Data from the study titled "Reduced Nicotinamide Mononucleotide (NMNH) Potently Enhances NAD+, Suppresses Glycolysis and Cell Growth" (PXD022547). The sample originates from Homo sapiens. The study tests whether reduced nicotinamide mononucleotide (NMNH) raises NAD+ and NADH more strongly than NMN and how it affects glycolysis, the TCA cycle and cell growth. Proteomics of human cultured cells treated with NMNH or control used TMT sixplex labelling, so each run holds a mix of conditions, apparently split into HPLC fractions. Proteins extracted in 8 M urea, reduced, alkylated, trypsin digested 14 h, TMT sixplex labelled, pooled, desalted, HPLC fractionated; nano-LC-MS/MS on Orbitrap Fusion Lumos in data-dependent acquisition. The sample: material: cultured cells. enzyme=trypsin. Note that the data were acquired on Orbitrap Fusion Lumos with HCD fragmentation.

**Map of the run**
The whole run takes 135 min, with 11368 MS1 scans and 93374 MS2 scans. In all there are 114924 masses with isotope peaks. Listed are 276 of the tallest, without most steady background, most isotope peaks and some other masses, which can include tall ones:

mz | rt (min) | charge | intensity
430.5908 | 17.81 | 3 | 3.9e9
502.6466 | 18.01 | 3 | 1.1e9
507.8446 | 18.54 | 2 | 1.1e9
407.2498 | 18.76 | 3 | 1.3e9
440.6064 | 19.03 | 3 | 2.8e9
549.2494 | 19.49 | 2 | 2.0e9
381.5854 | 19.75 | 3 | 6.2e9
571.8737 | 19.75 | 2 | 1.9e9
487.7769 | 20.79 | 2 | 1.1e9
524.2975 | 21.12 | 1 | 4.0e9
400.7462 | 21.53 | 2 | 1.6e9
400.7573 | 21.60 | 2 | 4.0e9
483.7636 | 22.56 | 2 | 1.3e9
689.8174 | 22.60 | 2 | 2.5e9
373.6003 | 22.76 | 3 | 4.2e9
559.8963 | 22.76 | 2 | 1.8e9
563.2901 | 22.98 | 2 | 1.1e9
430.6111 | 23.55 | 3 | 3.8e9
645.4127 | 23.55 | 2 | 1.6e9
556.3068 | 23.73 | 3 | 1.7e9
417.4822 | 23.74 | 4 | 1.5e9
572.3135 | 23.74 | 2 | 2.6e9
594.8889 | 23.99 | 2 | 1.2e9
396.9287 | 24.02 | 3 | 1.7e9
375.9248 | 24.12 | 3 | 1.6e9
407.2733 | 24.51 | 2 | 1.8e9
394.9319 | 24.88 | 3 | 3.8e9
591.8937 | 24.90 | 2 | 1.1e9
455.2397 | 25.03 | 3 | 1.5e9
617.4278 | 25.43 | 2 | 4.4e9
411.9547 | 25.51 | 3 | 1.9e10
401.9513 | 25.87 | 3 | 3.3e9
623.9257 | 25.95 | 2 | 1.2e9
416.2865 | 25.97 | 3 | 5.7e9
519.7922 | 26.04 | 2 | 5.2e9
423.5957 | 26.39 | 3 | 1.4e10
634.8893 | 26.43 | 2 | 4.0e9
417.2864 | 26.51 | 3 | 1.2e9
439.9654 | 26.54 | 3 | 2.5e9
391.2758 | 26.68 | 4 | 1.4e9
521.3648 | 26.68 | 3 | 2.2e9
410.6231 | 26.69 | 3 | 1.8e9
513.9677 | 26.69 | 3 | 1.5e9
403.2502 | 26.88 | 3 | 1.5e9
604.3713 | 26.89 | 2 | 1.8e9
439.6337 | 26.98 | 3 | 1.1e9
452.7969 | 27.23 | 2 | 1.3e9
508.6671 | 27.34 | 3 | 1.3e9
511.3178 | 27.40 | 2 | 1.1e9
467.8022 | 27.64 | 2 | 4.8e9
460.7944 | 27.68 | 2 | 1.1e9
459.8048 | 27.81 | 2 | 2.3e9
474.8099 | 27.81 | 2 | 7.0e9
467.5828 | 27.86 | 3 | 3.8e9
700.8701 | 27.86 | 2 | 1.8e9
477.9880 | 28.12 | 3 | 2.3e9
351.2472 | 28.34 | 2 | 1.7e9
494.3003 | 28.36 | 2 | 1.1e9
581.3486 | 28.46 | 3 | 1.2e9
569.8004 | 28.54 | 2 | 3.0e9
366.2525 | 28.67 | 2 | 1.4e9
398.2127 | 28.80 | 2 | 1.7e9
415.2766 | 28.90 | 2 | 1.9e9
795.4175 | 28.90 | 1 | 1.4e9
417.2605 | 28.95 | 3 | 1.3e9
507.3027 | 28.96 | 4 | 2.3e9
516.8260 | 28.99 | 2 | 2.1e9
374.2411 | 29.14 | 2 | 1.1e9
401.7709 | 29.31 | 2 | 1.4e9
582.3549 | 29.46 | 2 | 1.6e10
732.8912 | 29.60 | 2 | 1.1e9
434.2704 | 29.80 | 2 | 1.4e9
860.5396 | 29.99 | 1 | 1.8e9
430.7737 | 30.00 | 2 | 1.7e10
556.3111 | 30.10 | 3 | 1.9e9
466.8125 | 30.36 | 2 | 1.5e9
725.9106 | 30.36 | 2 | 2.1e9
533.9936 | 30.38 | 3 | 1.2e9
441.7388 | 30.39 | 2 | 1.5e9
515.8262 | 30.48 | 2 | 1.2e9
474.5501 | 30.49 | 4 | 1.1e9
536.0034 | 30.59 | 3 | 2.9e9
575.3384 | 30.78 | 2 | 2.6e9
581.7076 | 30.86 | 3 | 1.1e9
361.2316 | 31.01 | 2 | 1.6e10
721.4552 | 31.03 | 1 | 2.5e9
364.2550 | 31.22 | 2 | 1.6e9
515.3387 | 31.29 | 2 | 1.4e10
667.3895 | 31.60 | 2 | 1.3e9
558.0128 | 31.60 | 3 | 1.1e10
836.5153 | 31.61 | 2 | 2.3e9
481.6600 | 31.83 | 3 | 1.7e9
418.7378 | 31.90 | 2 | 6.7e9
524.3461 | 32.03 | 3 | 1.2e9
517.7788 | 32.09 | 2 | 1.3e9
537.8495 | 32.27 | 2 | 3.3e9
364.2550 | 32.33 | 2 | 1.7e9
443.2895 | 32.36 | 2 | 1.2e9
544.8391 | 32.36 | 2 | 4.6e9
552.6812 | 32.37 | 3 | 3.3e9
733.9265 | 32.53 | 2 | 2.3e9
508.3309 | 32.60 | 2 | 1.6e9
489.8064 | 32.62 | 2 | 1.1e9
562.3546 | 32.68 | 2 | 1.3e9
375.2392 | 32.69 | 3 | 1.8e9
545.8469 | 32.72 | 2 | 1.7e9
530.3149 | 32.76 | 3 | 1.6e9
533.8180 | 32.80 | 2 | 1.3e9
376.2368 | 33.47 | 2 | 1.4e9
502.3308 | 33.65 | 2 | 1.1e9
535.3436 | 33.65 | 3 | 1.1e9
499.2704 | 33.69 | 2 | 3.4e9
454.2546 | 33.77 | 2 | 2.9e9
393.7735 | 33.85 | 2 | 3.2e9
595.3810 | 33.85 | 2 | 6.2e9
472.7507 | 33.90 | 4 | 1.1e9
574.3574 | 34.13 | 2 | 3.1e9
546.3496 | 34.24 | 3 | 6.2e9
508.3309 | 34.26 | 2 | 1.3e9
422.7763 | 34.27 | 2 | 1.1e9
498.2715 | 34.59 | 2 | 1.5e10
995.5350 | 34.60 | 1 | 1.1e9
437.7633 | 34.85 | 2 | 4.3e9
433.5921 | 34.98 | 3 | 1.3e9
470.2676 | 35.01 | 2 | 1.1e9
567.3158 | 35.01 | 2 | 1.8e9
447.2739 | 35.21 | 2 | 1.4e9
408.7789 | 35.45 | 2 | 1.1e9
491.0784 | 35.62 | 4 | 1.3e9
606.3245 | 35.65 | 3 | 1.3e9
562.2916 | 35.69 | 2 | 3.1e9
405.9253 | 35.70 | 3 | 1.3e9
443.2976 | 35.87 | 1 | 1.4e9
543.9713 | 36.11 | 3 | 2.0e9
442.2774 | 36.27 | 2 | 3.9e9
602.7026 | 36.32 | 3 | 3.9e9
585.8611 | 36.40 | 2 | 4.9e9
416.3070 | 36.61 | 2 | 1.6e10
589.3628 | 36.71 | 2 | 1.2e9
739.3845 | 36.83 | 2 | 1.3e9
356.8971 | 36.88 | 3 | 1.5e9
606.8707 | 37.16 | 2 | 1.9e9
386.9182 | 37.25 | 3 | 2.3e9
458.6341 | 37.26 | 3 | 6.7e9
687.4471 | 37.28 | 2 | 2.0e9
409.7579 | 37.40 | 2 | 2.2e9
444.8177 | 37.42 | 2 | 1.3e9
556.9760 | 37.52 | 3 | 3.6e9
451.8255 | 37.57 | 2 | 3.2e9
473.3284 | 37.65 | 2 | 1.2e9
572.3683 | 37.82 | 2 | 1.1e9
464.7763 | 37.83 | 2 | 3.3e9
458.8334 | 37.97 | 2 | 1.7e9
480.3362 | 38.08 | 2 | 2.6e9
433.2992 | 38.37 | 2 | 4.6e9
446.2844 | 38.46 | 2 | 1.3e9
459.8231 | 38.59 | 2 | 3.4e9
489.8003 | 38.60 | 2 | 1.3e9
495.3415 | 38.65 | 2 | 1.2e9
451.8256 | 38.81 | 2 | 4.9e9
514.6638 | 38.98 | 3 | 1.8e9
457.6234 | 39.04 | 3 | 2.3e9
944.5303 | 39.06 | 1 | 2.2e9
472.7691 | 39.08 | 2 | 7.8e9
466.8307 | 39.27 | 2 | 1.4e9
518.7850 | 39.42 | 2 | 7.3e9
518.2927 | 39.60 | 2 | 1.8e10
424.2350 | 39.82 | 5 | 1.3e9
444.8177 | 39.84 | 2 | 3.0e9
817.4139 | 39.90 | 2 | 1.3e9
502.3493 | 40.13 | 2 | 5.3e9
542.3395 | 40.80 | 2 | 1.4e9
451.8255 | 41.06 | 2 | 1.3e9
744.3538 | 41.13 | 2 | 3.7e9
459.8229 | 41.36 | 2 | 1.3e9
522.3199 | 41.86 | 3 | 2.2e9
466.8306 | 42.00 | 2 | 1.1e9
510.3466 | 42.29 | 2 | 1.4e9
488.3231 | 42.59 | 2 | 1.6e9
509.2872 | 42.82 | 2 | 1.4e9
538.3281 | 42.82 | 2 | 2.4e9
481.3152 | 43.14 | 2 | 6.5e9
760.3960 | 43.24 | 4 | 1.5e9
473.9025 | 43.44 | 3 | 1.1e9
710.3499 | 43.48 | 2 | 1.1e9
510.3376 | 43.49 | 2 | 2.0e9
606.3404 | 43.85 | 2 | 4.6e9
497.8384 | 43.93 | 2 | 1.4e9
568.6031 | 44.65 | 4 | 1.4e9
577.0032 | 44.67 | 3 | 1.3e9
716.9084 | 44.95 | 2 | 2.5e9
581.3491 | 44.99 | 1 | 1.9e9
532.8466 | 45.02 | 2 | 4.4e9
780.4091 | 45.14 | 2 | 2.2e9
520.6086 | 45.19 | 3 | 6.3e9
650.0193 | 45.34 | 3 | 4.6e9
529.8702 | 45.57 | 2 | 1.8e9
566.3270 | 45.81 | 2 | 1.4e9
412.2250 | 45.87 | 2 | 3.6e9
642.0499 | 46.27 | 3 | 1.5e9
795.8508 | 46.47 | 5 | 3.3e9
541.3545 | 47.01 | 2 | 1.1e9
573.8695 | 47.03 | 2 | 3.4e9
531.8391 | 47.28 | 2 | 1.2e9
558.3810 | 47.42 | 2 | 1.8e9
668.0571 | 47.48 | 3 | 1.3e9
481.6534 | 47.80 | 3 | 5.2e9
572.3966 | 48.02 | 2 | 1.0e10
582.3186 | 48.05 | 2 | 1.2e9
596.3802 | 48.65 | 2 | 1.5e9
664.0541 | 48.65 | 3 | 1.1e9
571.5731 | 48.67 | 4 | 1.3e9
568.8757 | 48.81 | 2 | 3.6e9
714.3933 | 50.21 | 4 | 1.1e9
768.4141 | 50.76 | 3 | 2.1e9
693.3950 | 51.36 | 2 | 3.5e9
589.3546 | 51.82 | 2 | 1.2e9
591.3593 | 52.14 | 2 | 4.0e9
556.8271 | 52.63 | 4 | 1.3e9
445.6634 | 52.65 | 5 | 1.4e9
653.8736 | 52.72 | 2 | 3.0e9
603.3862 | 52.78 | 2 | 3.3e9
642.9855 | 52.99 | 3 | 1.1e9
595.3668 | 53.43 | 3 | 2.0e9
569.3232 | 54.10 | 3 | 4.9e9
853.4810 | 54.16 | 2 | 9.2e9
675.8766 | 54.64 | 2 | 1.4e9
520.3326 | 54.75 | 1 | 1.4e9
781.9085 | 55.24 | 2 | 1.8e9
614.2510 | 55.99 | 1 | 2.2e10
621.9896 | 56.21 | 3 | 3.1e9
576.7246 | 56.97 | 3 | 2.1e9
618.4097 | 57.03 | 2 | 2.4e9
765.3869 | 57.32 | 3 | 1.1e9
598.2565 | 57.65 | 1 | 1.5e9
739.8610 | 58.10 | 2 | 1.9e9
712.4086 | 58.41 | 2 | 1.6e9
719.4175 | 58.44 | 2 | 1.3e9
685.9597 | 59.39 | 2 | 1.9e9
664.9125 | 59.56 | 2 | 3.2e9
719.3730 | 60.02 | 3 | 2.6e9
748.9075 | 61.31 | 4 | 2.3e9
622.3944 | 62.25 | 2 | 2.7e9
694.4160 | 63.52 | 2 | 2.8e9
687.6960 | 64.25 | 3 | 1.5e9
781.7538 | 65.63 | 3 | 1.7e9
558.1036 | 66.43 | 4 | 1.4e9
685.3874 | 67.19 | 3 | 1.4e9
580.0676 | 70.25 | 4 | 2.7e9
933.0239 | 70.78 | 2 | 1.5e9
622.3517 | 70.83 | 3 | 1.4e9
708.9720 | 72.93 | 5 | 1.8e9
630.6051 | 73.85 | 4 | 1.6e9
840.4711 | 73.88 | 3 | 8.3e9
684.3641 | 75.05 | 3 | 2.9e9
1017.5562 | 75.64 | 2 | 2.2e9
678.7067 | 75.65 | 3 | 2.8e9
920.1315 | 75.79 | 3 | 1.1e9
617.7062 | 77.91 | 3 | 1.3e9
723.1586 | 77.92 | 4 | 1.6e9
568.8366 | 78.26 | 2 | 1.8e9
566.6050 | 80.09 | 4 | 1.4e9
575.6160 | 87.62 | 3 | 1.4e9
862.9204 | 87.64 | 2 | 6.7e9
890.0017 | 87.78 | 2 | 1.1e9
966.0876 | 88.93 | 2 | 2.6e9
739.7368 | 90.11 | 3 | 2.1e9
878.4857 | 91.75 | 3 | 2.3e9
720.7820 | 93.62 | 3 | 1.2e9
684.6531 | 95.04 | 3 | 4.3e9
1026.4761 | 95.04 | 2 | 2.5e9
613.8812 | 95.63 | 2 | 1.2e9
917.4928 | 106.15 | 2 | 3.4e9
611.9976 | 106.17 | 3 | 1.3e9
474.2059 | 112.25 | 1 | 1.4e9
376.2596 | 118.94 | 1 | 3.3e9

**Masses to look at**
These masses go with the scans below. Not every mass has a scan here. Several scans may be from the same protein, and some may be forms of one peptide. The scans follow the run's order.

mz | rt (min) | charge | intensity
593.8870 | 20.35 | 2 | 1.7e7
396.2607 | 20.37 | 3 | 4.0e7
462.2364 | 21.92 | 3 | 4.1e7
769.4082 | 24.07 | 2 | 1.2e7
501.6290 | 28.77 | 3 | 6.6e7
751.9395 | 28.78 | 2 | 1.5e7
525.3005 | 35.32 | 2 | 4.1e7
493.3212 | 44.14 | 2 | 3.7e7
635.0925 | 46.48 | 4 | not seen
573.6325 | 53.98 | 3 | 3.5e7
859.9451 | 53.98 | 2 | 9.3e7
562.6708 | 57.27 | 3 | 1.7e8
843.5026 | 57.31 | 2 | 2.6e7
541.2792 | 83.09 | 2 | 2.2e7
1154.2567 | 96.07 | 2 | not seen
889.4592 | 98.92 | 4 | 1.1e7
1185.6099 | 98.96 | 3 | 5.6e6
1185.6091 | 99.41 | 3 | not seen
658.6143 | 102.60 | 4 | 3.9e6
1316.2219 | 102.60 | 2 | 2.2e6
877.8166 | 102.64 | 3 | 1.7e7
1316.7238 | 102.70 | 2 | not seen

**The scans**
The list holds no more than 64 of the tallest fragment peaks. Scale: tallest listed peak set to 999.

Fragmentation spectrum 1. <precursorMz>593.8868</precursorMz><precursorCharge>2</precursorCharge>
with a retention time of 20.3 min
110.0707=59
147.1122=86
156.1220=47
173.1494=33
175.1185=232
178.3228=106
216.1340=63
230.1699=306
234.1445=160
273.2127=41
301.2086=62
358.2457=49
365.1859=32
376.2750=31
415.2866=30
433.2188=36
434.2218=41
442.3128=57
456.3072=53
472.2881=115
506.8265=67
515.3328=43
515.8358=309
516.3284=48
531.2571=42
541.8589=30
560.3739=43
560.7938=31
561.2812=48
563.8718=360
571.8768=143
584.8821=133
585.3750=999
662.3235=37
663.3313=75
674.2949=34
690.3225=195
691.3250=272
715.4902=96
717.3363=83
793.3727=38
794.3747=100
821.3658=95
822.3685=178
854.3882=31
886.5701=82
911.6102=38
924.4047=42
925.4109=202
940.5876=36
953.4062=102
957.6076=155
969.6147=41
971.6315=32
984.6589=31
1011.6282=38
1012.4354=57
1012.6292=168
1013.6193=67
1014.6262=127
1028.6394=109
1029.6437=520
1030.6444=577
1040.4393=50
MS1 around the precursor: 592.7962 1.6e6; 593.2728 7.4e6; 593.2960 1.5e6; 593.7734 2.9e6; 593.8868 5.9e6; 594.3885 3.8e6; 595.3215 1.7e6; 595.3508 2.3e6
Assignment: (+229.16)-AGK(+229.16)PVTR 75%
From: E3 ubiquitin-protein ligase Hakai (CBLL1, Q75N03), if the peptide is right
Matched peaks: 175.1185 = y1+ | 230.1699 = whole tag | 273.2127 = a1+ | 301.2086 = b1+ | 456.3072 = b5++ | 472.2881 = y4+ | 506.8265 = b6++ | 584.8821 = prec-H2O++ | 585.3750 = prec-NH3++ | 715.4902 = b3+ | 886.5701 = y6+ | 911.6102 = b5+

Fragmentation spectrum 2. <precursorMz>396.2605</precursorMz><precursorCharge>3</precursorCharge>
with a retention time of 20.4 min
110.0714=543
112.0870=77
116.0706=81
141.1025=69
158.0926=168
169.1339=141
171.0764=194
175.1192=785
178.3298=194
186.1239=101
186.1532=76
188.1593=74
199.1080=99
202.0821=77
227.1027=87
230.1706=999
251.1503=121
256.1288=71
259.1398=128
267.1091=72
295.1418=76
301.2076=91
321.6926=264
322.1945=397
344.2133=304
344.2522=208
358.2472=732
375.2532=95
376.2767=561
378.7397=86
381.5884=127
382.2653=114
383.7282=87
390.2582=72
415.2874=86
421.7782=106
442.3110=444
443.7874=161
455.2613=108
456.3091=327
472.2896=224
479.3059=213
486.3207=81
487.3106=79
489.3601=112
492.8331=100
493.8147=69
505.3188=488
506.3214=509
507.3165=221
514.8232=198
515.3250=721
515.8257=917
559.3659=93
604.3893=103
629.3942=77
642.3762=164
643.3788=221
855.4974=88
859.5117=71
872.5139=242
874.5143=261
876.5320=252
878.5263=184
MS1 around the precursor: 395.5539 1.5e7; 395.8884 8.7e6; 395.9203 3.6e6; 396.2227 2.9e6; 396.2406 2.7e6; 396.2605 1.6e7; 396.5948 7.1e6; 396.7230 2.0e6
Assignment: (+229.16)-AGK(+229.16)PVTR 90%
From: E3 ubiquitin-protein ligase Hakai (CBLL1, Q75N03)
Matched peaks: 112.0870 = imm R-NH3 | 158.0926 = y1-NH3+ | 175.1192 = y1+ | 230.1706 = whole tag | 259.1398 = y2-NH3+ | 301.2076 = b1+ | 358.2472 = b3++ | 390.2582 = prec-H2O+++ | 443.7874 = y6++ | 455.2613 = y4-NH3+ | 456.3091 = b5++ | 472.2896 = y4+

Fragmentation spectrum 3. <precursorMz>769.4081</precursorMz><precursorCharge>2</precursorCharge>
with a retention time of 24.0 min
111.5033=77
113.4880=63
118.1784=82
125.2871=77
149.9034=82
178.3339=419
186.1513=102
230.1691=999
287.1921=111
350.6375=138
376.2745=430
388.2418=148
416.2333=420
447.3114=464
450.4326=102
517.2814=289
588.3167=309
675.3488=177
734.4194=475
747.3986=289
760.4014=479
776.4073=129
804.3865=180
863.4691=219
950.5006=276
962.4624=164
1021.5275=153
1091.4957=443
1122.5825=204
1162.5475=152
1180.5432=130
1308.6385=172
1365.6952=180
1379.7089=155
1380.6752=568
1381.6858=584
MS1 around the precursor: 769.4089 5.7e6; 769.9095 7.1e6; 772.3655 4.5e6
Assignment: (+229.16)-GETASEGTEAK(+229.16) 99%
From: WD repeat and HMG-box DNA-binding protein 1 (WDHD1, O75717)
Matched peaks: 230.1691 = whole tag | 287.1921 = b1+ | 376.2745 = y1+ | 388.2418 = a2+ | 416.2333 = b2+ | 447.3114 = y2+ | 517.2814 = b3+ | 588.3167 = b4+ | 675.3488 = b5+ | 734.4194 = y5+ | 760.4014 = prec-H2O++ | 804.3865 = b6+ | 863.4691 = y6+ | 950.5006 = y7+ | 962.4624 = b8+ | 1021.5275 = y8+ | 1091.4957 = b9+ | 1122.5825 = y9+ | 1162.5475 = b10+

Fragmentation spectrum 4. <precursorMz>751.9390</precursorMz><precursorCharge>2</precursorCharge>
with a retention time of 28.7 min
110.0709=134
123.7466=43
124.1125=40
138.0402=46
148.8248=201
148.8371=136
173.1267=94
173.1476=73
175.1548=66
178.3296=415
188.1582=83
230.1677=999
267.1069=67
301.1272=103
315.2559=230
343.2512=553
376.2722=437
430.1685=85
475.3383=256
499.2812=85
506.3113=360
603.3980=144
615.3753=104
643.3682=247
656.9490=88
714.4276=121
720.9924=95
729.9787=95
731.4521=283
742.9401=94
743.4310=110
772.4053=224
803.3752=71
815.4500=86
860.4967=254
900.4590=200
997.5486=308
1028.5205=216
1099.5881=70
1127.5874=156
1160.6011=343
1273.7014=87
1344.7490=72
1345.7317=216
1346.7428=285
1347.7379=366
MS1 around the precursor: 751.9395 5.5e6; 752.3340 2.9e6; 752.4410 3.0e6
Assignment: (+229.16)-IYHEQQVK(+229.16) 99%
From: Telomere-associated protein RIF1 (RIF1, Q5UIP0)
Matched peaks: 110.0709 = imm H | 230.1677 = whole tag | 267.1069 = int(HE) | 301.1272 = int(YH) | 315.2559 = a1+ | 343.2512 = b1+ | 376.2722 = y1+ | 430.1685 = int(YHE) | 475.3383 = y2+ | 499.2812 = y6++ | 506.3113 = b2+ | 603.3980 = y3+ | 615.3753 = a3+ | 643.3682 = b3+ | 714.4276 = y4-NH3+ | 731.4521 = y4+ | 742.9401 = prec-H2O++ | 743.4310 = prec-NH3++ | 772.4053 = b4+ | 860.4967 = y5+ | 900.4590 = b5+ | 997.5486 = y6+ | 1028.5205 = b6+ | 1127.5874 = b7+ | 1160.6011 = y7+

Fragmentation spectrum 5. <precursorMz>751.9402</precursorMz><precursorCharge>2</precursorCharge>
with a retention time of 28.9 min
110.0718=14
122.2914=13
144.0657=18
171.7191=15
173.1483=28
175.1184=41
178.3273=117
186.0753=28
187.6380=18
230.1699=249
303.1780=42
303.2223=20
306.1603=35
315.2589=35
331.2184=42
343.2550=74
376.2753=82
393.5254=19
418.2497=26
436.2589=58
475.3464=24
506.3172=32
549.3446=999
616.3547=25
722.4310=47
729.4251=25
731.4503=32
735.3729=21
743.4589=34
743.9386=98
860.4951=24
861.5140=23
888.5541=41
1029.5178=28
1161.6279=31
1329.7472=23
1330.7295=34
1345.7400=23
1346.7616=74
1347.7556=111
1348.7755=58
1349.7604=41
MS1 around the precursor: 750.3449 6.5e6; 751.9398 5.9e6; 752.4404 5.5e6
The same precursor as scan 4 and at about the same time. Shared peaks include scan 4's b1+, b2+, y1+, y2+, y4+ and y5+.
Assignment: (+229.16)-IYHEQQVK(+229.16) 90%
From: Telomere-associated protein RIF1 (RIF1, Q5UIP0)
Matched peaks: 110.0718 = imm H | 230.1699 = whole tag | 315.2589 = a1+ | 343.2550 = b1+ | 376.2753 = y1+ | 475.3464 = y2+ | 506.3172 = b2+ | 731.4503 = y4+ | 860.4951 = y5+

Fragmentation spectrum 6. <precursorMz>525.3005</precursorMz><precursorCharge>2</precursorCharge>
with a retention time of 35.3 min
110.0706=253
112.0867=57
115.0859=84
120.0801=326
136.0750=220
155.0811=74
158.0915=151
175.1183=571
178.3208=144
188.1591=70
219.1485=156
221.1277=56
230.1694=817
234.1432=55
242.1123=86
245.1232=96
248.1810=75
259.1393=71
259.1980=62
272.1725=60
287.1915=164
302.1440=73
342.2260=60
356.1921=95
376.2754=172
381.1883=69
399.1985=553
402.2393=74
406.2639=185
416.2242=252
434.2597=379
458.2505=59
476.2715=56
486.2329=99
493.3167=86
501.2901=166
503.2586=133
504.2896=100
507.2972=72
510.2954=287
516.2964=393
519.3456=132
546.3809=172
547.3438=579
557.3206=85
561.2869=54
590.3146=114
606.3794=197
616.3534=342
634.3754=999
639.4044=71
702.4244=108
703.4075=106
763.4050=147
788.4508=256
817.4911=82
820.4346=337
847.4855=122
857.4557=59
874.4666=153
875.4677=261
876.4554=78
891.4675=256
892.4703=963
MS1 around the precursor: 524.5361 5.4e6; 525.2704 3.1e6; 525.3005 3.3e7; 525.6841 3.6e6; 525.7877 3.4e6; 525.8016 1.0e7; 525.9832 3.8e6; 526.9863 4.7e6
Assignment: (+229.16)-GFLSPGSR 99%
From: Telomere-associated protein RIF1 (RIF1, Q5UIP0)
Matched peaks: 112.0867 = imm R-NH3 | 120.0801 = imm F | 155.0811 = int(PG) | 158.0915 = y1-NH3+ | 175.1183 = y1+ | 230.1694 = whole tag | 242.1123 = int(SPG) | 245.1232 = y2-NH3+ | 259.1980 = a1+ | 287.1915 = b1+ | 302.1440 = y3-NH3+ | 399.1985 = y4-NH3+ | 406.2639 = a2+ | 416.2242 = y4+ | 434.2597 = b2+ | 486.2329 = y5-NH3+ | 503.2586 = y5+ | 516.2964 = prec-H2O++ | 519.3456 = a3+ | 547.3438 = b3+ | 606.3794 = a4+ | 634.3754 = b4+ | 763.4050 = y7+ | 788.4508 = b6+

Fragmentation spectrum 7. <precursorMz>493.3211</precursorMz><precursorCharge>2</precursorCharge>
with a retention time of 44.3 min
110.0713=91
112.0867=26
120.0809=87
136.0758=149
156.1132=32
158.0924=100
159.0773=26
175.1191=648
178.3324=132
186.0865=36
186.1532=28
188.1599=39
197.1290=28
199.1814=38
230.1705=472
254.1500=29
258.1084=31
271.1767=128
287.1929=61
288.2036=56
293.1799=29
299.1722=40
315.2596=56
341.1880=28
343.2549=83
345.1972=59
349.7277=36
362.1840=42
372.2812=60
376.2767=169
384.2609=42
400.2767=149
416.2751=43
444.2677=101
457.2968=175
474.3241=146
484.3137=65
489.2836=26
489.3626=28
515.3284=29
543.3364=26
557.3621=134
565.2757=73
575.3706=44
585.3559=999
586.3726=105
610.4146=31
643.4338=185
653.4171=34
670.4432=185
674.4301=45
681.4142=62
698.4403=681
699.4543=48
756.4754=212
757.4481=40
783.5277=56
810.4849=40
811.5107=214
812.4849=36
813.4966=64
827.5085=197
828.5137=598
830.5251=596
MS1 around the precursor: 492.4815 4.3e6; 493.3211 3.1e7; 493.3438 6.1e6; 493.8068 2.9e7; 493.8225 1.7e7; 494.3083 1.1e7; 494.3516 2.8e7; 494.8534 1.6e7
Assignment: (+229.16)-GLGQLIR 98%
From: Telomere-associated protein RIF1 (RIF1, Q5UIP0)
Matched peaks: 112.0867 = imm R-NH3 | 158.0924 = y1-NH3+ | 175.1191 = y1+ | 186.0865 = int(GQ) | 230.1705 = whole tag | 271.1767 = y2-NH3+ | 287.1929 = b1+ | 288.2036 = y2+ | 299.1722 = int(LGQ) | 372.2812 = a2+ | 384.2609 = y3-NH3+ | 400.2767 = b2+ | 457.2968 = b3+ | 484.3137 = prec-H2O++ | 557.3621 = a4+ | 585.3559 = b4+ | 586.3726 = y5+ | 670.4432 = a5+ | 681.4142 = b5-NH3+ | 698.4403 = b5+ | 699.4543 = y6+

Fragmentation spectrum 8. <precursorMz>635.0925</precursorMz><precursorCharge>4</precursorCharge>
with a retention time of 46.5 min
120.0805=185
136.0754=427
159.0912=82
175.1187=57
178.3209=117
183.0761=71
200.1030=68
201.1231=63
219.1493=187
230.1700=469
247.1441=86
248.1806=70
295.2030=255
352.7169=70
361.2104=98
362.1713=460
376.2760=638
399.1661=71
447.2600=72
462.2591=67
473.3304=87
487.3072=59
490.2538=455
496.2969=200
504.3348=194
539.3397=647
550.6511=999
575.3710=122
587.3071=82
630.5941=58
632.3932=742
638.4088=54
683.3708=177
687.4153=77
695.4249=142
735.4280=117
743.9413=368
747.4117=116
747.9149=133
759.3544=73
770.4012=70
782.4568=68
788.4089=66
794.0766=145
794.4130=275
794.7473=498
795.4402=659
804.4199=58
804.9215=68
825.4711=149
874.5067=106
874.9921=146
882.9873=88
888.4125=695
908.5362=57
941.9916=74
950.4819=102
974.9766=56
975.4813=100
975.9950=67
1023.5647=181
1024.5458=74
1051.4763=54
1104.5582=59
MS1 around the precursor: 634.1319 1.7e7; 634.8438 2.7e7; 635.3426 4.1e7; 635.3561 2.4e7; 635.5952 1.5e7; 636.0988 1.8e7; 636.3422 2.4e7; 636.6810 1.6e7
Assignment: (+229.16)-MEPWDYPAK(+229.16)QEDK(+229.16)GR 99%
From: Small ribosomal subunit protein mS34 (MRPS34, P82930)
Matched peaks: 136.0754 = imm Y | 159.0912 = imm W | 175.1187 = y1+ | 230.1700 = whole tag | 295.2030 = y3++ | 352.7169 = y4++ | 361.2104 = b1+ | 399.1661 = int(PWD) | 462.2591 = a2+ | 490.2538 = b2+ | 496.2969 = y9+++ | 550.6511 = y10+++ | 587.3071 = b3+ | 630.5941 = prec-H2O++++ | 683.3708 = y13+++ | 735.4280 = y9-NH3++ | 743.9413 = y9++ | 788.4089 = b14+++ | 825.4711 = y10++ | 882.9873 = y11++ | 888.4125 = b5+ | 974.9766 = b12++ | 975.4813 = b12++ 13C | 1024.5458 = y13++ | 1051.4763 = b6+

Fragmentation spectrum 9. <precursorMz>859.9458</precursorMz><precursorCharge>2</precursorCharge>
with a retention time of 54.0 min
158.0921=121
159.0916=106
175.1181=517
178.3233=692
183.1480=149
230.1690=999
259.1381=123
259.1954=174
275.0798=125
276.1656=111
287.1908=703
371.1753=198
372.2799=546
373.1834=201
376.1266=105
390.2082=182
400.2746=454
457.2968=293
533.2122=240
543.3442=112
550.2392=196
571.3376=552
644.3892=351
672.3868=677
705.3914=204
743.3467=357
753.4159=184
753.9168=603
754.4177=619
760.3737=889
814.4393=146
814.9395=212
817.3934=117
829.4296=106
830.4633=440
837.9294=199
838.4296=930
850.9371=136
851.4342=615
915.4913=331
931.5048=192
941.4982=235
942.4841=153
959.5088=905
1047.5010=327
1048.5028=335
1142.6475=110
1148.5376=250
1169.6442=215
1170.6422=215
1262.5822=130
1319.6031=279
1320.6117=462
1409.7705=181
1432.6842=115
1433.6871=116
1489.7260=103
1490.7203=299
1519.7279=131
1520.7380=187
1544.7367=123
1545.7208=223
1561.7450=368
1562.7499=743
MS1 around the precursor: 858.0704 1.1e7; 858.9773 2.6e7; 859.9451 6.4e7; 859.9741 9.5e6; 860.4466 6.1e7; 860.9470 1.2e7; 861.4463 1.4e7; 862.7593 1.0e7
Assignment: (+229.16)-GLGNTWTPIC(+57.02)NTR 99%
From: WD repeat and HMG-box DNA-binding protein 1 (WDHD1, O75717)
Matched peaks: 158.0921 = y1-NH3+ | 159.0916 = imm W | 175.1181 = y1+ | 230.1690 = whole tag | 259.1381 = y2-NH3+ | 259.1954 = a1+ | 275.0798 = int(C(+57.02)N) | 276.1656 = y2+ | 287.1908 = b1+ | 371.1753 = int(PIC(+57.02)) | 372.2799 = a2+ | 373.1834 = y3-NH3+ | 376.1266 = int(C(+57.02)NT) | 390.2082 = y3+ | 400.2746 = b2+ | 457.2968 = b3+ | 533.2122 = y4-NH3+ | 543.3442 = a4+ | 550.2392 = y4+ | 571.3376 = b4+ | 644.3892 = a5+ | 672.3868 = b5+ | 743.3467 = y6-NH3+ | 760.3737 = y6+ | 850.9371 = prec-H2O++ | 851.4342 = prec-NH3++ | 941.4982 = b7-H2O+ | 942.4841 = b7-NH3+ | 959.5088 = b7+ | 1047.5010 = y8+ | 1048.5028 = y8+ 13C | 1148.5376 = y9+ | 1169.6442 = b9+ | 1170.6422 = b9+ 13C | 1262.5822 = y10+ | 1319.6031 = y11+ | 1432.6842 = y12+ | 1433.6871 = y12+ 13C

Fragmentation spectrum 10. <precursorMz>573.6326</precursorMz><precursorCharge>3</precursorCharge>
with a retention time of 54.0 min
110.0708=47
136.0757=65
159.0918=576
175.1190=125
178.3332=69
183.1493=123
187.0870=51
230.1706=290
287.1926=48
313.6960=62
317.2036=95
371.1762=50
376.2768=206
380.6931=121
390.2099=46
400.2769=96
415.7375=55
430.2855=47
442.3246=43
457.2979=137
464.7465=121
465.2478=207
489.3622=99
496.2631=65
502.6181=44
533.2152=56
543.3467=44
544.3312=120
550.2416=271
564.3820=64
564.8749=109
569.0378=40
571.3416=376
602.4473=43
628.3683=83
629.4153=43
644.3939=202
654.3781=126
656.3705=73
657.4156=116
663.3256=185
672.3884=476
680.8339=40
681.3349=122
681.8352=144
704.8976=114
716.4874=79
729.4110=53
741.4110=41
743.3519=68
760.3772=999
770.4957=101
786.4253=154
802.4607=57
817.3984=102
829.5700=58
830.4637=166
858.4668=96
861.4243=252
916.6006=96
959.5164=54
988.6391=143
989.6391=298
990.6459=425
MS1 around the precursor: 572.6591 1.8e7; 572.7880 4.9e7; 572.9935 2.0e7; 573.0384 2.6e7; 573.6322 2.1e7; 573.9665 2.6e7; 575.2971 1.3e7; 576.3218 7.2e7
Same neutral mass as scan 9, at another charge and at about the same time. Recurring here: scan 9's b3+, b4+, b5+, b7+, y1+, y3+, y4+ and y6+.
Assignment: (+229.16)-GLGNTWTPIC(+57.02)NTR 99%
From: WD repeat and HMG-box DNA-binding protein 1 (WDHD1, O75717)
Matched peaks: 159.0918 = imm W | 175.1190 = y1+ | 230.1706 = whole tag | 287.1926 = b1+ | 371.1762 = int(PIC(+57.02)) | 380.6931 = y6++ | 390.2099 = y3+ | 400.2769 = b2+ | 457.2979 = b3+ | 533.2152 = y4-NH3+ | 543.3467 = a4+ | 550.2416 = y4+ | 571.3416 = b4+ | 644.3939 = a5+ | 654.3781 = b5-H2O+ | 663.3256 = y5+ | 672.3884 = b5+ | 743.3519 = y6-NH3+ | 760.3772 = y6+ | 858.4668 = b6+ | 861.4243 = y7+ | 959.5164 = b7+

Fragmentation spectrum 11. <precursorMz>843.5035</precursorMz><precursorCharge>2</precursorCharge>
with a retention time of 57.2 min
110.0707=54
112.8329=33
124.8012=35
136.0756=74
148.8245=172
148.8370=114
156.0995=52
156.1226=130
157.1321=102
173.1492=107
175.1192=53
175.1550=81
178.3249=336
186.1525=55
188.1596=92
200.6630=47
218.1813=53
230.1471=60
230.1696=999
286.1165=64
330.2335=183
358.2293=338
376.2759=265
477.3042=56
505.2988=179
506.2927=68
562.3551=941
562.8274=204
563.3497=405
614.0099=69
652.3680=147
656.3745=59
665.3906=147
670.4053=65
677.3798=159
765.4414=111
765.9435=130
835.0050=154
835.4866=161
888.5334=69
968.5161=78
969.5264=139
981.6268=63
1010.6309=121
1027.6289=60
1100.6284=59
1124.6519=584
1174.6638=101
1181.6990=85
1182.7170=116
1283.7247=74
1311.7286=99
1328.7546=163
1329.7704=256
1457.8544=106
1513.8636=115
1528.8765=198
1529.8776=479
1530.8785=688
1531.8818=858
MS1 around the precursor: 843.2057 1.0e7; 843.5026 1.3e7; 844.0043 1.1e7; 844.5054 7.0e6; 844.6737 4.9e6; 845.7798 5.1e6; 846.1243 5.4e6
Assignment: (+229.16)-QFFK(+229.16)DWK(+229.16) 99%
From: Macrophage-capping protein (CAPG, P40121)
Matched peaks: 230.1696 = whole tag | 330.2335 = a1+ | 358.2293 = b1+ | 376.2759 = y1+ | 477.3042 = a2+ | 505.2988 = b2+ | 562.3551 = y2+ | 562.8274 = b5++ | 652.3680 = b3+ | 656.3745 = y6-NH3++ | 677.3798 = y3+ | 835.0050 = prec-NH3++ | 1124.6519 = b5+ | 1181.6990 = y5+ | 1311.7286 = y6-NH3+ | 1328.7546 = y6+

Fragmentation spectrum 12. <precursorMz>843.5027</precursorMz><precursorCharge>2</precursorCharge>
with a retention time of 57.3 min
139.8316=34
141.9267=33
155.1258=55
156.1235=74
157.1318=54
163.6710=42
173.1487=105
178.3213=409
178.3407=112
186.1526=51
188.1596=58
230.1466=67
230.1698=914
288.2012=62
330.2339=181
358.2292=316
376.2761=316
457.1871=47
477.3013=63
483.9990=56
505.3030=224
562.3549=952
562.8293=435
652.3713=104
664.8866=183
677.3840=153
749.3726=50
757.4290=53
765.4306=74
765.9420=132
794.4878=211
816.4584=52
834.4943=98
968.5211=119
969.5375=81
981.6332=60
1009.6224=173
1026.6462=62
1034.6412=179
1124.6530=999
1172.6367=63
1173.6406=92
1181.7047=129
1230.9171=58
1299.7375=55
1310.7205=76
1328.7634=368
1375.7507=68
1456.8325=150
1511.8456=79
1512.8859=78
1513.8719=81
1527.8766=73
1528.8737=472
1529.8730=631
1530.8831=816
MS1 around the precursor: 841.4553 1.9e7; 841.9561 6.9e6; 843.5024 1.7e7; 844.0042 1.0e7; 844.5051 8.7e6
The same precursor as scan 11 and at about the same time. Recurring here: scan 11's b3+, b5+, b5++, y1+, y2+, y3+, y5+ and y6+.
Assignment: (+229.16)-QFFK(+229.16)DWK(+229.16) 99%
From: Macrophage-capping protein (CAPG, P40121)
Matched peaks: 230.1698 = whole tag | 330.2339 = a1+ | 358.2292 = b1+ | 376.2761 = y1+ | 477.3013 = a2+ | 505.3030 = b2+ | 562.3549 = y2+ | 562.8293 = b5++ | 652.3713 = b3+ | 664.8866 = y6++ | 677.3840 = y3+ | 834.4943 = prec-H2O++ | 981.6332 = a4+ | 1009.6224 = b4+ | 1034.6412 = y4+ | 1124.6530 = b5+ | 1181.7047 = y5+ | 1310.7205 = b6+ | 1328.7634 = y6+

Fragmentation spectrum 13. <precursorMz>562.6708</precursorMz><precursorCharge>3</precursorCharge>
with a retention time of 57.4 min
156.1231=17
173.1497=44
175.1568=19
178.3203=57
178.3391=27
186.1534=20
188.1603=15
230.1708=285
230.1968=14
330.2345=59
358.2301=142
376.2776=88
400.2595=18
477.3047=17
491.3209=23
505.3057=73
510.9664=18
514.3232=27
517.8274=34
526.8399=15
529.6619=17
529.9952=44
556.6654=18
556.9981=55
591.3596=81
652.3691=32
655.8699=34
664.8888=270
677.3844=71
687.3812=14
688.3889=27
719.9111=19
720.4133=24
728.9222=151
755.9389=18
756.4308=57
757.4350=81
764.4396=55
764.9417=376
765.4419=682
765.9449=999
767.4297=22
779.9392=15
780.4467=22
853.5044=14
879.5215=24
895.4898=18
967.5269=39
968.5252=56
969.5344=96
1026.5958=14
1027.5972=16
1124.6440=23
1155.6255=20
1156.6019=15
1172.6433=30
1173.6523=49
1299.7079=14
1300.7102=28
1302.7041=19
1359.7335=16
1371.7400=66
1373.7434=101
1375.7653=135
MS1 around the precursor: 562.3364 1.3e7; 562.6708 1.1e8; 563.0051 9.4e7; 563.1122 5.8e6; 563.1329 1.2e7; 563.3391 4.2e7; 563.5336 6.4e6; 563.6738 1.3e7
Same neutral mass as scan 12, at another charge and at about the same time. The peaks in common include scan 12's b1+, b3+, b5+, y1+, y3+ and y6++.
Assignment: (+229.16)-QFFK(+229.16)DWK(+229.16) 99%
From: Macrophage-capping protein (CAPG, P40121)
Matched peaks: 230.1708 = whole tag | 330.2345 = a1+ | 358.2301 = b1+ | 376.2776 = y1+ | 477.3047 = a2+ | 517.8274 = y4++ | 556.6654 = prec-H2O+++ | 556.9981 = prec-NH3+++ | 591.3596 = y5++ | 652.3691 = b3+ | 655.8699 = b6++ | 664.8888 = y6++ | 677.3844 = y3+ | 767.4297 = int(FFK(+229.16)D) | 1124.6440 = b5+

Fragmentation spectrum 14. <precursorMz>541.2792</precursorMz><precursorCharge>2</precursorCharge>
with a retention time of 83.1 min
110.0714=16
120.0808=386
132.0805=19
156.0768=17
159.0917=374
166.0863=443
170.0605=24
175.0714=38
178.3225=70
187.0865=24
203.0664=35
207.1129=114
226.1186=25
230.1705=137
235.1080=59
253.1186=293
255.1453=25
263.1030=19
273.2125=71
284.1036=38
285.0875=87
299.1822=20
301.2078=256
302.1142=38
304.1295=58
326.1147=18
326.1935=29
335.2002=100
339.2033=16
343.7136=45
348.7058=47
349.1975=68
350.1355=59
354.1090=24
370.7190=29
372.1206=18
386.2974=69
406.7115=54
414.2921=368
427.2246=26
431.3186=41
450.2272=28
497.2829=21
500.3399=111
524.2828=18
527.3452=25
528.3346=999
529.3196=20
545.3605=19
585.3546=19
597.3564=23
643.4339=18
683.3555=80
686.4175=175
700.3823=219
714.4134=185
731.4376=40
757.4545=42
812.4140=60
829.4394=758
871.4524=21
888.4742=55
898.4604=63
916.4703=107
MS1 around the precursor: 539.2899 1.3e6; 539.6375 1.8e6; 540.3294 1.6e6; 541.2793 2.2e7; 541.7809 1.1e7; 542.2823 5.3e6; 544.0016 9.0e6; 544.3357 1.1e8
Assignment: (+229.16)-ALNWDSF 98%
From: Macrophage-capping protein (CAPG, P40121)
Matched peaks: 120.0808 = imm F | 159.0917 = imm W | 166.0863 = y1+ | 175.0714 = int(DS-CO) | 203.0664 = int(DS) | 230.1705 = whole tag | 235.1080 = y2-H2O+ | 253.1186 = y2+ | 273.2125 = a1+ | 301.2078 = b1+ | 302.1142 = int(WD) | 350.1355 = y3-H2O+ | 386.2974 = a2+ | 414.2921 = b2+ | 500.3399 = a3+ | 528.3346 = b3+ | 686.4175 = a4+ | 714.4134 = b4+ | 812.4140 = b5-NH3+ | 829.4394 = b5+ | 888.4742 = a6+ | 898.4604 = b6-H2O+ | 916.4703 = b6+

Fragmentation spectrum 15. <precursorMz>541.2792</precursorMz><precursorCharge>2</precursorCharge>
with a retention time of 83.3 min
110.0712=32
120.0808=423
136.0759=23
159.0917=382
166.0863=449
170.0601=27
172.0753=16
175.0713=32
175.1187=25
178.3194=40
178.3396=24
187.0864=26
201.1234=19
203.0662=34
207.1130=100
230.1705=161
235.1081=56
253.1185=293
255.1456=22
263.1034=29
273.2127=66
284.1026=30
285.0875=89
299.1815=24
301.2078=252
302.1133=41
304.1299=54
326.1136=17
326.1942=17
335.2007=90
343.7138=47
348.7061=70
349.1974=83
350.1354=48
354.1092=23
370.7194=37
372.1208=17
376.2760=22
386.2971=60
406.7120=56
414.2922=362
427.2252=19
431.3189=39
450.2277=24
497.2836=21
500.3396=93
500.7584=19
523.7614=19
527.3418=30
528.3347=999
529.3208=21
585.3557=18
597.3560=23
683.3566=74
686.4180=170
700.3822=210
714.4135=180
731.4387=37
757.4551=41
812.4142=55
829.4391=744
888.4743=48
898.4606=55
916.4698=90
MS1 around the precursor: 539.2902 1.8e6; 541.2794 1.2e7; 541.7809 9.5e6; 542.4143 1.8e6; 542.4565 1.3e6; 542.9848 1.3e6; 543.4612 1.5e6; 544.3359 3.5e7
Same precursor as scan 14 and at about the same time. Shared peaks include scan 14's b1+, b2+, b3+, b4+, b5+, b6+, y1+ and y2+.
Assignment: (+229.16)-ALNWDSF 98%
From: Macrophage-capping protein (CAPG, P40121)
Matched peaks: 120.0808 = imm F | 159.0917 = imm W | 166.0863 = y1+ | 175.0713 = int(DS-CO) | 203.0662 = int(DS) | 230.1705 = whole tag | 235.1081 = y2-H2O+ | 253.1185 = y2+ | 273.2127 = a1+ | 301.2078 = b1+ | 302.1133 = int(WD) | 350.1354 = y3-H2O+ | 386.2971 = a2+ | 414.2922 = b2+ | 500.3396 = a3+ | 528.3347 = b3+ | 686.4180 = a4+ | 714.4135 = b4+ | 812.4142 = b5-NH3+ | 829.4391 = b5+ | 888.4743 = a6+ | 898.4606 = b6-H2O+ | 916.4698 = b6+

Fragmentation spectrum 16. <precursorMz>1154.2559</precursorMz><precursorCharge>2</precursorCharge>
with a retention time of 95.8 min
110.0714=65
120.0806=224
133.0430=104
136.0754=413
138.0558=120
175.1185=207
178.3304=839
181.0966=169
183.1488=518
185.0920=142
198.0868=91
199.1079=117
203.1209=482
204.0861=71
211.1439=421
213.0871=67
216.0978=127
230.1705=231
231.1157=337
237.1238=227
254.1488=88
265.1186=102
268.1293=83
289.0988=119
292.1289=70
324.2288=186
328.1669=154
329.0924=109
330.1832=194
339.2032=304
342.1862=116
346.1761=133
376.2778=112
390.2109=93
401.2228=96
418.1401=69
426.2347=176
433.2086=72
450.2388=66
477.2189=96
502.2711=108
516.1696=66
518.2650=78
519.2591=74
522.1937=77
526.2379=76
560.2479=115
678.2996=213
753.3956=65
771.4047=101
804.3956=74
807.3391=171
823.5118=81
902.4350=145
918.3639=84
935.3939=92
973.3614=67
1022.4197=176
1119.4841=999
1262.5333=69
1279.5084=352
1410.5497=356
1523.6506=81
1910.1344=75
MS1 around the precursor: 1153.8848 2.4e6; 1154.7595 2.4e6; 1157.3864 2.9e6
Assignment: no reliable match

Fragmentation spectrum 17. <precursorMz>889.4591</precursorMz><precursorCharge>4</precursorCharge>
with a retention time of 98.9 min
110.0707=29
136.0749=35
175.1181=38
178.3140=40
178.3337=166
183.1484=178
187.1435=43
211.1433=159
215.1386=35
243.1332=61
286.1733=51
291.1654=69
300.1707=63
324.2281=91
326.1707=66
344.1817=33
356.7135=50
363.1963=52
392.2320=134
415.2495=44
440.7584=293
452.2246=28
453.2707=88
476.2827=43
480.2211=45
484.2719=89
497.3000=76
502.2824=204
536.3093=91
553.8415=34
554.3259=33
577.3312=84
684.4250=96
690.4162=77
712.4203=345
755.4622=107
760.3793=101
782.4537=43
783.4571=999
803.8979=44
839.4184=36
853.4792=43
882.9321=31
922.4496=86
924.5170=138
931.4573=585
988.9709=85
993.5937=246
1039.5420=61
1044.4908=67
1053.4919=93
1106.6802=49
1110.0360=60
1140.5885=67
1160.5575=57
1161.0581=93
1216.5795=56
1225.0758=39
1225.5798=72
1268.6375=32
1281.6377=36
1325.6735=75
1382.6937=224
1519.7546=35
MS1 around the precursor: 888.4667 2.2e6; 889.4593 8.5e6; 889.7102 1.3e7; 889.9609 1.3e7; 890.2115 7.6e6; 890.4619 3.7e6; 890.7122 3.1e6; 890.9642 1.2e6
Assignment: (+229.16)-GQSPLAPLLETLEDPSASHGGQTDAYLTLTSR 99%
From: Telomere-associated protein RIF1 (RIF1, Q5UIP0)
Matched peaks: 110.0707 = imm H | 136.0749 = imm Y | 175.1181 = y1+ | 183.1484 = int(PL-CO) | 187.1435 = int(TL-CO) | 211.1433 = int(PL) | 215.1386 = int(TL) | 243.1332 = int(LE) | 324.2281 = int(PLL) | 326.1707 = int(LET-H2O) | 344.1817 = int(LET) | 363.1963 = y3+ | 415.2495 = b2+ | 453.2707 = int(PLLE) | 476.2827 = y4+ | 480.2211 = int(PSASH) | 484.2719 = b3-H2O+ | 502.2824 = b3+ | 577.3312 = y5+ | 684.4250 = a5+ | 690.4162 = y6+ | 712.4203 = b5+ | 755.4622 = a6+ | 760.3793 = y14++ | 783.4571 = b6+ | 803.8979 = y15++ | 839.4184 = y16++ | 853.4792 = y7+ | 882.9321 = y17++ | 922.4496 = y18-H2O++ | 924.5170 = y8+ | 931.4573 = y18++ | 988.9709 = y19++ | 993.5937 = b8+ | 1039.5420 = y9+ | 1044.4908 = y20-H2O++ | 1053.4919 = y20++ | 1106.6802 = b9+ | 1110.0360 = y21++ | 1140.5885 = y10+ | 1160.5575 = y22++ | 1161.0581 = y22++ 13C | 1225.0758 = y23++ | 1225.5798 = y23++ 13C | 1325.6735 = y12+ | 1382.6937 = y13+ | 1519.7546 = y14+

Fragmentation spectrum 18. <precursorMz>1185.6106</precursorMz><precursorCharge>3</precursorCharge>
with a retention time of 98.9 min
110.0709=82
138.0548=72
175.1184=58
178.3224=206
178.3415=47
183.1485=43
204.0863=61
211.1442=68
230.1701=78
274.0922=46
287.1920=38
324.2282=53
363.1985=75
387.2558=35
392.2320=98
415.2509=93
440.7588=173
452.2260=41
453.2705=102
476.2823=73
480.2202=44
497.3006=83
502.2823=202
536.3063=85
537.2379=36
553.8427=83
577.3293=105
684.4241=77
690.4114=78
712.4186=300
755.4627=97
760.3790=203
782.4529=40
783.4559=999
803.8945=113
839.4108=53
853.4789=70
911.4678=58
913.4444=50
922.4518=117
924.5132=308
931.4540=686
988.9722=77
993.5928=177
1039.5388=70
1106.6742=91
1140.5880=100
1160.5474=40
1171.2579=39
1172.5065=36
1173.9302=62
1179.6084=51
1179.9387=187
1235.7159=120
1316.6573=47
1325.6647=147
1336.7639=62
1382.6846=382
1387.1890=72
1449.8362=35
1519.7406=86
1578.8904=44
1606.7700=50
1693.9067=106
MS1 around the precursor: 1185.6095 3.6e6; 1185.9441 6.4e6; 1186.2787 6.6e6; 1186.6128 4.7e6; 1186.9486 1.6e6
Same neutral mass as scan 17, at another charge and at about the same time. Recurring here: that scan's y13+, y14+, y14++, y15++, y16++, y18++, y19++ and y22++.
Assignment: (+229.16)-GQSPLAPLLETLEDPSASHGGQTDAYLTLTSR 99%
From: Telomere-associated protein RIF1 (RIF1, Q5UIP0)
Matched peaks: 110.0709 = imm H | 175.1184 = y1+ | 183.1485 = int(PL-CO) | 211.1442 = int(PL) | 230.1701 = whole tag | 287.1920 = b1+ | 324.2282 = int(PLL) | 363.1985 = y3+ | 387.2558 = a2+ | 415.2509 = b2+ | 453.2705 = int(PLLE) | 476.2823 = y4+ | 480.2202 = int(PSASH) | 502.2823 = b3+ | 537.2379 = int(PSASHG) | 577.3293 = y5+ | 684.4241 = a5+ | 690.4114 = y6+ | 712.4186 = b5+ | 755.4627 = a6+ | 760.3790 = y14++ | 783.4559 = b6+ | 803.8945 = y15++ | 839.4108 = y16++ | 853.4789 = y7+ | 922.4518 = y18-H2O++ | 924.5132 = y8+ | 931.4540 = y18++ | 988.9722 = y19++ | 993.5928 = b8+ | 1039.5388 = y9+ | 1106.6742 = b9+ | 1140.5880 = y10+ | 1160.5474 = y22++ | 1179.6084 = prec-H2O+++ | 1179.9387 = prec-NH3+++ | 1235.7159 = b10+ | 1325.6647 = y12+ | 1336.7639 = b11+ | 1382.6846 = y13+ | 1449.8362 = b12+ | 1519.7406 = y14+ | 1578.8904 = b13+ | 1606.7700 = y15+ | 1693.9067 = b14+

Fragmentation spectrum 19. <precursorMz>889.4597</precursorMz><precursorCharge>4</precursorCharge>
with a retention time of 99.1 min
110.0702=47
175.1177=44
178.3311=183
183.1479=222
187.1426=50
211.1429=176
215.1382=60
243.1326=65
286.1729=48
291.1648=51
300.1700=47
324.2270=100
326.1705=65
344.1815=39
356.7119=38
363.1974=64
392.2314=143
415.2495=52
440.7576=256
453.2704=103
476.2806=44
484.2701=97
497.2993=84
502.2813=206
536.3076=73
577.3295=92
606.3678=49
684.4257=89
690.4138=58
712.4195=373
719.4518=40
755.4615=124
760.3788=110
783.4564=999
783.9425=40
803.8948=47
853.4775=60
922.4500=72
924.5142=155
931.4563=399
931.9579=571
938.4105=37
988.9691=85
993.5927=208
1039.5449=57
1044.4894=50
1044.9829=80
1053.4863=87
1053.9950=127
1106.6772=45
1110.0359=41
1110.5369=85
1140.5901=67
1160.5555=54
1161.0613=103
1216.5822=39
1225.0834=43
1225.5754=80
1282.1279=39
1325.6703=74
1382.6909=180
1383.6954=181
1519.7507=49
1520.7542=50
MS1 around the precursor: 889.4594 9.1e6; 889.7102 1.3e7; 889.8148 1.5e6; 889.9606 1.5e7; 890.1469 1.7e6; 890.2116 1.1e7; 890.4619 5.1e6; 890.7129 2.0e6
Same neutral mass as scan 18, in a different charge state and at about the same time. Shared peaks include that scan's y12+, y13+, y14+, y14++, y15++, y18++, y19++ and y22++.
Assignment: (+229.16)-GQSPLAPLLETLEDPSASHGGQTDAYLTLTSR 99%
From: Telomere-associated protein RIF1 (RIF1, Q5UIP0)
Matched peaks: 110.0702 = imm H | 175.1177 = y1+ | 183.1479 = int(PL-CO) | 187.1426 = int(TL-CO) | 211.1429 = int(PL) | 215.1382 = int(TL) | 243.1326 = int(LE) | 324.2270 = int(PLL) | 326.1705 = int(LET-H2O) | 344.1815 = int(LET) | 363.1974 = y3+ | 415.2495 = b2+ | 453.2704 = int(PLLE) | 476.2806 = y4+ | 484.2701 = b3-H2O+ | 502.2813 = b3+ | 577.3295 = y5+ | 684.4257 = a5+ | 690.4138 = y6+ | 712.4195 = b5+ | 755.4615 = a6+ | 760.3788 = y14++ | 783.4564 = b6+ | 803.8948 = y15++ | 853.4775 = y7+ | 922.4500 = y18-H2O++ | 924.5142 = y8+ | 931.4563 = y18++ | 931.9579 = y18++ 13C | 988.9691 = y19++ | 993.5927 = b8+ | 1039.5449 = y9+ | 1044.4894 = y20-H2O++ | 1044.9829 = y20-NH3++ | 1053.4863 = y20++ | 1053.9950 = y20++ 13C | 1106.6772 = b9+ | 1110.0359 = y21++ | 1110.5369 = y21++ 13C | 1140.5901 = y10+ | 1160.5555 = y22++ | 1161.0613 = y22++ 13C | 1225.0834 = y23++ | 1225.5754 = y23++ 13C | 1325.6703 = y12+ | 1382.6909 = y13+ | 1383.6954 = y13+ 13C | 1519.7507 = y14+ | 1520.7542 = y14+ 13C

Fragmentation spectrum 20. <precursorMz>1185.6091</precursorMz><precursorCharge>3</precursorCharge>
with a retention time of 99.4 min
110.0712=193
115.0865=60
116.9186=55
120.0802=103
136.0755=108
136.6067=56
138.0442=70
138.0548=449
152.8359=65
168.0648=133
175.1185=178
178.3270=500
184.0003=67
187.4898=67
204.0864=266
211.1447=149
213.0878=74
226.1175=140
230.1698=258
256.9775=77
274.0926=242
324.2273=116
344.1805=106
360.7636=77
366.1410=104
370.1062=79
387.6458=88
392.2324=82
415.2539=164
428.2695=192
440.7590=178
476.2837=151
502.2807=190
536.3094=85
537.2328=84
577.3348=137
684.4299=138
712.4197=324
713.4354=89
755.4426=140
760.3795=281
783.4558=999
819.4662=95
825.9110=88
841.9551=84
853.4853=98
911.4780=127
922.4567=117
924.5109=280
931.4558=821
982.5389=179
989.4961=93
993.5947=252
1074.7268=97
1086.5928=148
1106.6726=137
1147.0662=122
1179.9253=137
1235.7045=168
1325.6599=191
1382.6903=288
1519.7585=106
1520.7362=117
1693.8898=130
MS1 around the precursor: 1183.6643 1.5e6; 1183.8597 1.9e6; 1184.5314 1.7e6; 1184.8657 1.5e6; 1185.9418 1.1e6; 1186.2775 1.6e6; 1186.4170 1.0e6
The same neutral mass as scan 17, at another charge. Shared peaks include that scan's y5+, y7+, y8+, y12+, y13+, y14+, y14++ and y18++.
Assignment: (+229.16)-GQSPLAPLLETLEDPSASHGGQTDAYLTLTSR 99%
From: Telomere-associated protein RIF1 (RIF1, Q5UIP0)
Matched peaks: 110.0712 = imm H | 136.0755 = imm Y | 175.1185 = y1+ | 211.1447 = int(PL) | 213.0878 = int(DP) | 230.1698 = whole tag | 324.2273 = int(PLL) | 344.1805 = int(LET) | 415.2539 = b2+ | 476.2837 = y4+ | 502.2807 = b3+ | 577.3348 = y5+ | 712.4197 = b5+ | 760.3795 = y14++ | 783.4558 = b6+ | 853.4853 = y7+ | 922.4567 = y18-H2O++ | 924.5109 = y8+ | 931.4558 = y18++ | 993.5947 = b8+ | 1106.6726 = b9+ | 1179.9253 = prec-NH3+++ | 1235.7045 = b10+ | 1325.6599 = y12+ | 1382.6903 = y13+ | 1519.7585 = y14+ | 1693.8898 = b14+

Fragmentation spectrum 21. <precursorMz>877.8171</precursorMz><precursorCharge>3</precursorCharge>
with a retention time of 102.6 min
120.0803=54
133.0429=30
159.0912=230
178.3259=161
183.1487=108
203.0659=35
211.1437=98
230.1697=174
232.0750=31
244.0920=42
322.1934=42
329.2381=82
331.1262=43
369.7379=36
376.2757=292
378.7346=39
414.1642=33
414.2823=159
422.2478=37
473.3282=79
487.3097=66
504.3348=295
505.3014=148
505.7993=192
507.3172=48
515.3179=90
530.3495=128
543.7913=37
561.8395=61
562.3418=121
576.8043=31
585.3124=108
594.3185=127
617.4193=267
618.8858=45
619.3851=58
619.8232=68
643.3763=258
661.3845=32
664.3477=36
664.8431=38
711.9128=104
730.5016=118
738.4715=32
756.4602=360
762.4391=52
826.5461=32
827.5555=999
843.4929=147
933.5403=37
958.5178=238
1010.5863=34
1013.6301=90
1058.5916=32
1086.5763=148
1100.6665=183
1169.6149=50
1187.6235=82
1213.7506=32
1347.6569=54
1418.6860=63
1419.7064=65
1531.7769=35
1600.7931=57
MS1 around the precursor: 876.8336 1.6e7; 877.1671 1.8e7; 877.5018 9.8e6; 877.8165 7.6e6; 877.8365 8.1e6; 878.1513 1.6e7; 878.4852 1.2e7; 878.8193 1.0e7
Assignment: (+229.16)-VWQISDQTC(+57.02)AISWPLLQK(+229.16) 99%
From: WD repeat and HMG-box DNA-binding protein 1 (WDHD1, O75717)
Matched peaks: 133.0429 = imm C(cam) | 159.0912 = imm W | 183.1487 = int(PL-CO) | 203.0659 = int(SD) | 211.1437 = int(PL) | 230.1697 = whole tag | 232.0750 = int(C(+57.02)A) | 244.0920 = int(DQ) | 329.2381 = b1+ | 331.1262 = int(SDQ) | 376.2757 = y1+ | 414.2823 = y5++ | 487.3097 = y2-NH3+ | 504.3348 = y2+ | 507.3172 = y6++ | 515.3179 = b2+ | 617.4193 = y3+ | 643.3763 = b3+ | 730.5016 = y4+ | 756.4602 = b4+ | 827.5555 = y5+ | 843.4929 = b5+ | 958.5178 = b6+ | 1013.6301 = y6+ | 1086.5763 = b7+ | 1100.6665 = y7+ | 1169.6149 = b8-H2O+ | 1187.6235 = b8+ | 1213.7506 = y8+ | 1347.6569 = b9+ | 1418.6860 = b10+ | 1531.7769 = b11+ | 1600.7931 = b12-H2O+

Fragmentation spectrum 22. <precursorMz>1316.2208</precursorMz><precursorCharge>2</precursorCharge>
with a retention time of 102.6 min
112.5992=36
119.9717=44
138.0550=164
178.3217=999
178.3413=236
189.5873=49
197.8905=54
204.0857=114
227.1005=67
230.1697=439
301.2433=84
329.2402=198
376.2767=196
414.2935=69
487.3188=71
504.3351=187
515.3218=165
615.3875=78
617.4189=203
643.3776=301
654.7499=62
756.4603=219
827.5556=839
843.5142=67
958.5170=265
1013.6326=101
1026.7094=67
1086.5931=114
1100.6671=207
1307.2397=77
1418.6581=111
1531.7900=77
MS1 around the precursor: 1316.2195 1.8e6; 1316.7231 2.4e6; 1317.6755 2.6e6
Same neutral mass as scan 21, at another charge and at about the same time. Recurring here: scan 21's b6+, b11+, y1+, y2+, y3+, y5+, y6+ and y7+.
Assignment: (+229.16)-VWQISDQTC(+57.02)AISWPLLQK(+229.16) 99%
From: WD repeat and HMG-box DNA-binding protein 1 (WDHD1, O75717)
Matched peaks: 230.1697 = whole tag | 301.2433 = a1+ | 329.2402 = b1+ | 376.2767 = y1+ | 487.3188 = a2+ | 504.3351 = y2+ | 515.3218 = b2+ | 615.3875 = a3+ | 617.4189 = y3+ | 643.3776 = b3+ | 756.4603 = b4+ | 827.5556 = y5+ | 958.5170 = b6+ | 1013.6326 = y6+ | 1100.6671 = y7+ | 1531.7900 = b11+

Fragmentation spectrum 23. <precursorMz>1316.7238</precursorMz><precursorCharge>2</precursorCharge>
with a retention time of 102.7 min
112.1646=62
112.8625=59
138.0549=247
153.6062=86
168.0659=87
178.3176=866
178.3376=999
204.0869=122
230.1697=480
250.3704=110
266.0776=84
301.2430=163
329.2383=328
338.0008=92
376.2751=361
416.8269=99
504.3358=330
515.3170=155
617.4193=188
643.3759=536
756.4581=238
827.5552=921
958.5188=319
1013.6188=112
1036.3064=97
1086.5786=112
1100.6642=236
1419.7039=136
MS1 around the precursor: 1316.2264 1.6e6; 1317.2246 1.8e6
Assignment: (+229.16)-VWQISDQTC(+57.02)AISWPLLQK(+229.16) at M+1 99%
From: WD repeat and HMG-box DNA-binding protein 1 (WDHD1, O75717)
Matched peaks: 230.1697 = whole tag | 301.2430 = a1+ | 329.2383 = b1+ | 376.2751 = y1+ | 504.3358 = y2+ | 515.3170 = b2+ | 617.4193 = y3+ | 643.3759 = b3+ | 756.4581 = b4+ | 827.5552 = y5+ | 958.5188 = b6+ | 1086.5786 = b7+ | 1100.6642 = y7+

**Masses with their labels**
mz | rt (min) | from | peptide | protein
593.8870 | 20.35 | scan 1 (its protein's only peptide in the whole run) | (+229.16)-AGK(+229.16)PVTR (uncertain) | CBLL1, if the peptide is right (rests on one peptide)
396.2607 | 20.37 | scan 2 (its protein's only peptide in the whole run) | (+229.16)-AGK(+229.16)PVTR | CBLL1 (rests on one peptide)
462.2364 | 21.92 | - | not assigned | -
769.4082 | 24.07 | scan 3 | (+229.16)-GETASEGTEAK(+229.16) | WDHD1
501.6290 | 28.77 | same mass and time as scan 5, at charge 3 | (+229.16)-IYHEQQVK(+229.16) | RIF1
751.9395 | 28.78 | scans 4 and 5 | (+229.16)-IYHEQQVK(+229.16) | RIF1
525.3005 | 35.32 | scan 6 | (+229.16)-GFLSPGSR | RIF1
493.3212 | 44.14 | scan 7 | (+229.16)-GLGQLIR | RIF1
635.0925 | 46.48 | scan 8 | (+229.16)-MEPWDYPAK(+229.16)QEDK(+229.16)GR | MRPS34
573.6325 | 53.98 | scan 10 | (+229.16)-GLGNTWTPIC(+57.02)NTR | WDHD1
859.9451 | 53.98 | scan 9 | (+229.16)-GLGNTWTPIC(+57.02)NTR | WDHD1
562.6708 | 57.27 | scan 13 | (+229.16)-QFFK(+229.16)DWK(+229.16) | CAPG
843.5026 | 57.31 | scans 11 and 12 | (+229.16)-QFFK(+229.16)DWK(+229.16) | CAPG
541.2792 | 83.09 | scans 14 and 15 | (+229.16)-ALNWDSF | CAPG
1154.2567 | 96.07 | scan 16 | not assigned | -
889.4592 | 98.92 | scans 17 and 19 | (+229.16)-GQSPLAPLLETLEDPSASHGGQTDAYLTLTSR | RIF1
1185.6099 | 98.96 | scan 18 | (+229.16)-GQSPLAPLLETLEDPSASHGGQTDAYLTLTSR | RIF1
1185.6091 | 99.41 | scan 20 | (+229.16)-GQSPLAPLLETLEDPSASHGGQTDAYLTLTSR | RIF1
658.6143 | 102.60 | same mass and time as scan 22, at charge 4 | (+229.16)-VWQISDQTC(+57.02)AISWPLLQK(+229.16) | WDHD1
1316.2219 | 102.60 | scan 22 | (+229.16)-VWQISDQTC(+57.02)AISWPLLQK(+229.16) | WDHD1
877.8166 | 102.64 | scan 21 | (+229.16)-VWQISDQTC(+57.02)AISWPLLQK(+229.16) | WDHD1
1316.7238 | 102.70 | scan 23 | (+229.16)-VWQISDQTC(+57.02)AISWPLLQK(+229.16) at M+1 | WDHD1

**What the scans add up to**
- Scans 3, 9, 10, 21, 22 and 23: 3 peptides of WD repeat and HMG-box DNA-binding protein 1 (WDHD1, O75717). These scans cover residues 162-179, 653-665 and 1071-1081 of its 1129 residues.
- Scans 4, 5, 6, 7, 17, 18, 19 and 20: 4 peptides of Telomere-associated protein RIF1 (RIF1, Q5UIP0). These scans cover residues 5-36, 2257-2264, 2317-2323 and 2360-2367 of its 2472 residues.
- Scans 11, 12, 13, 14 and 15: 2 peptides of Macrophage-capping protein (CAPG, P40121). These scans cover residues 154-160 and 342-348 of its 348 residues.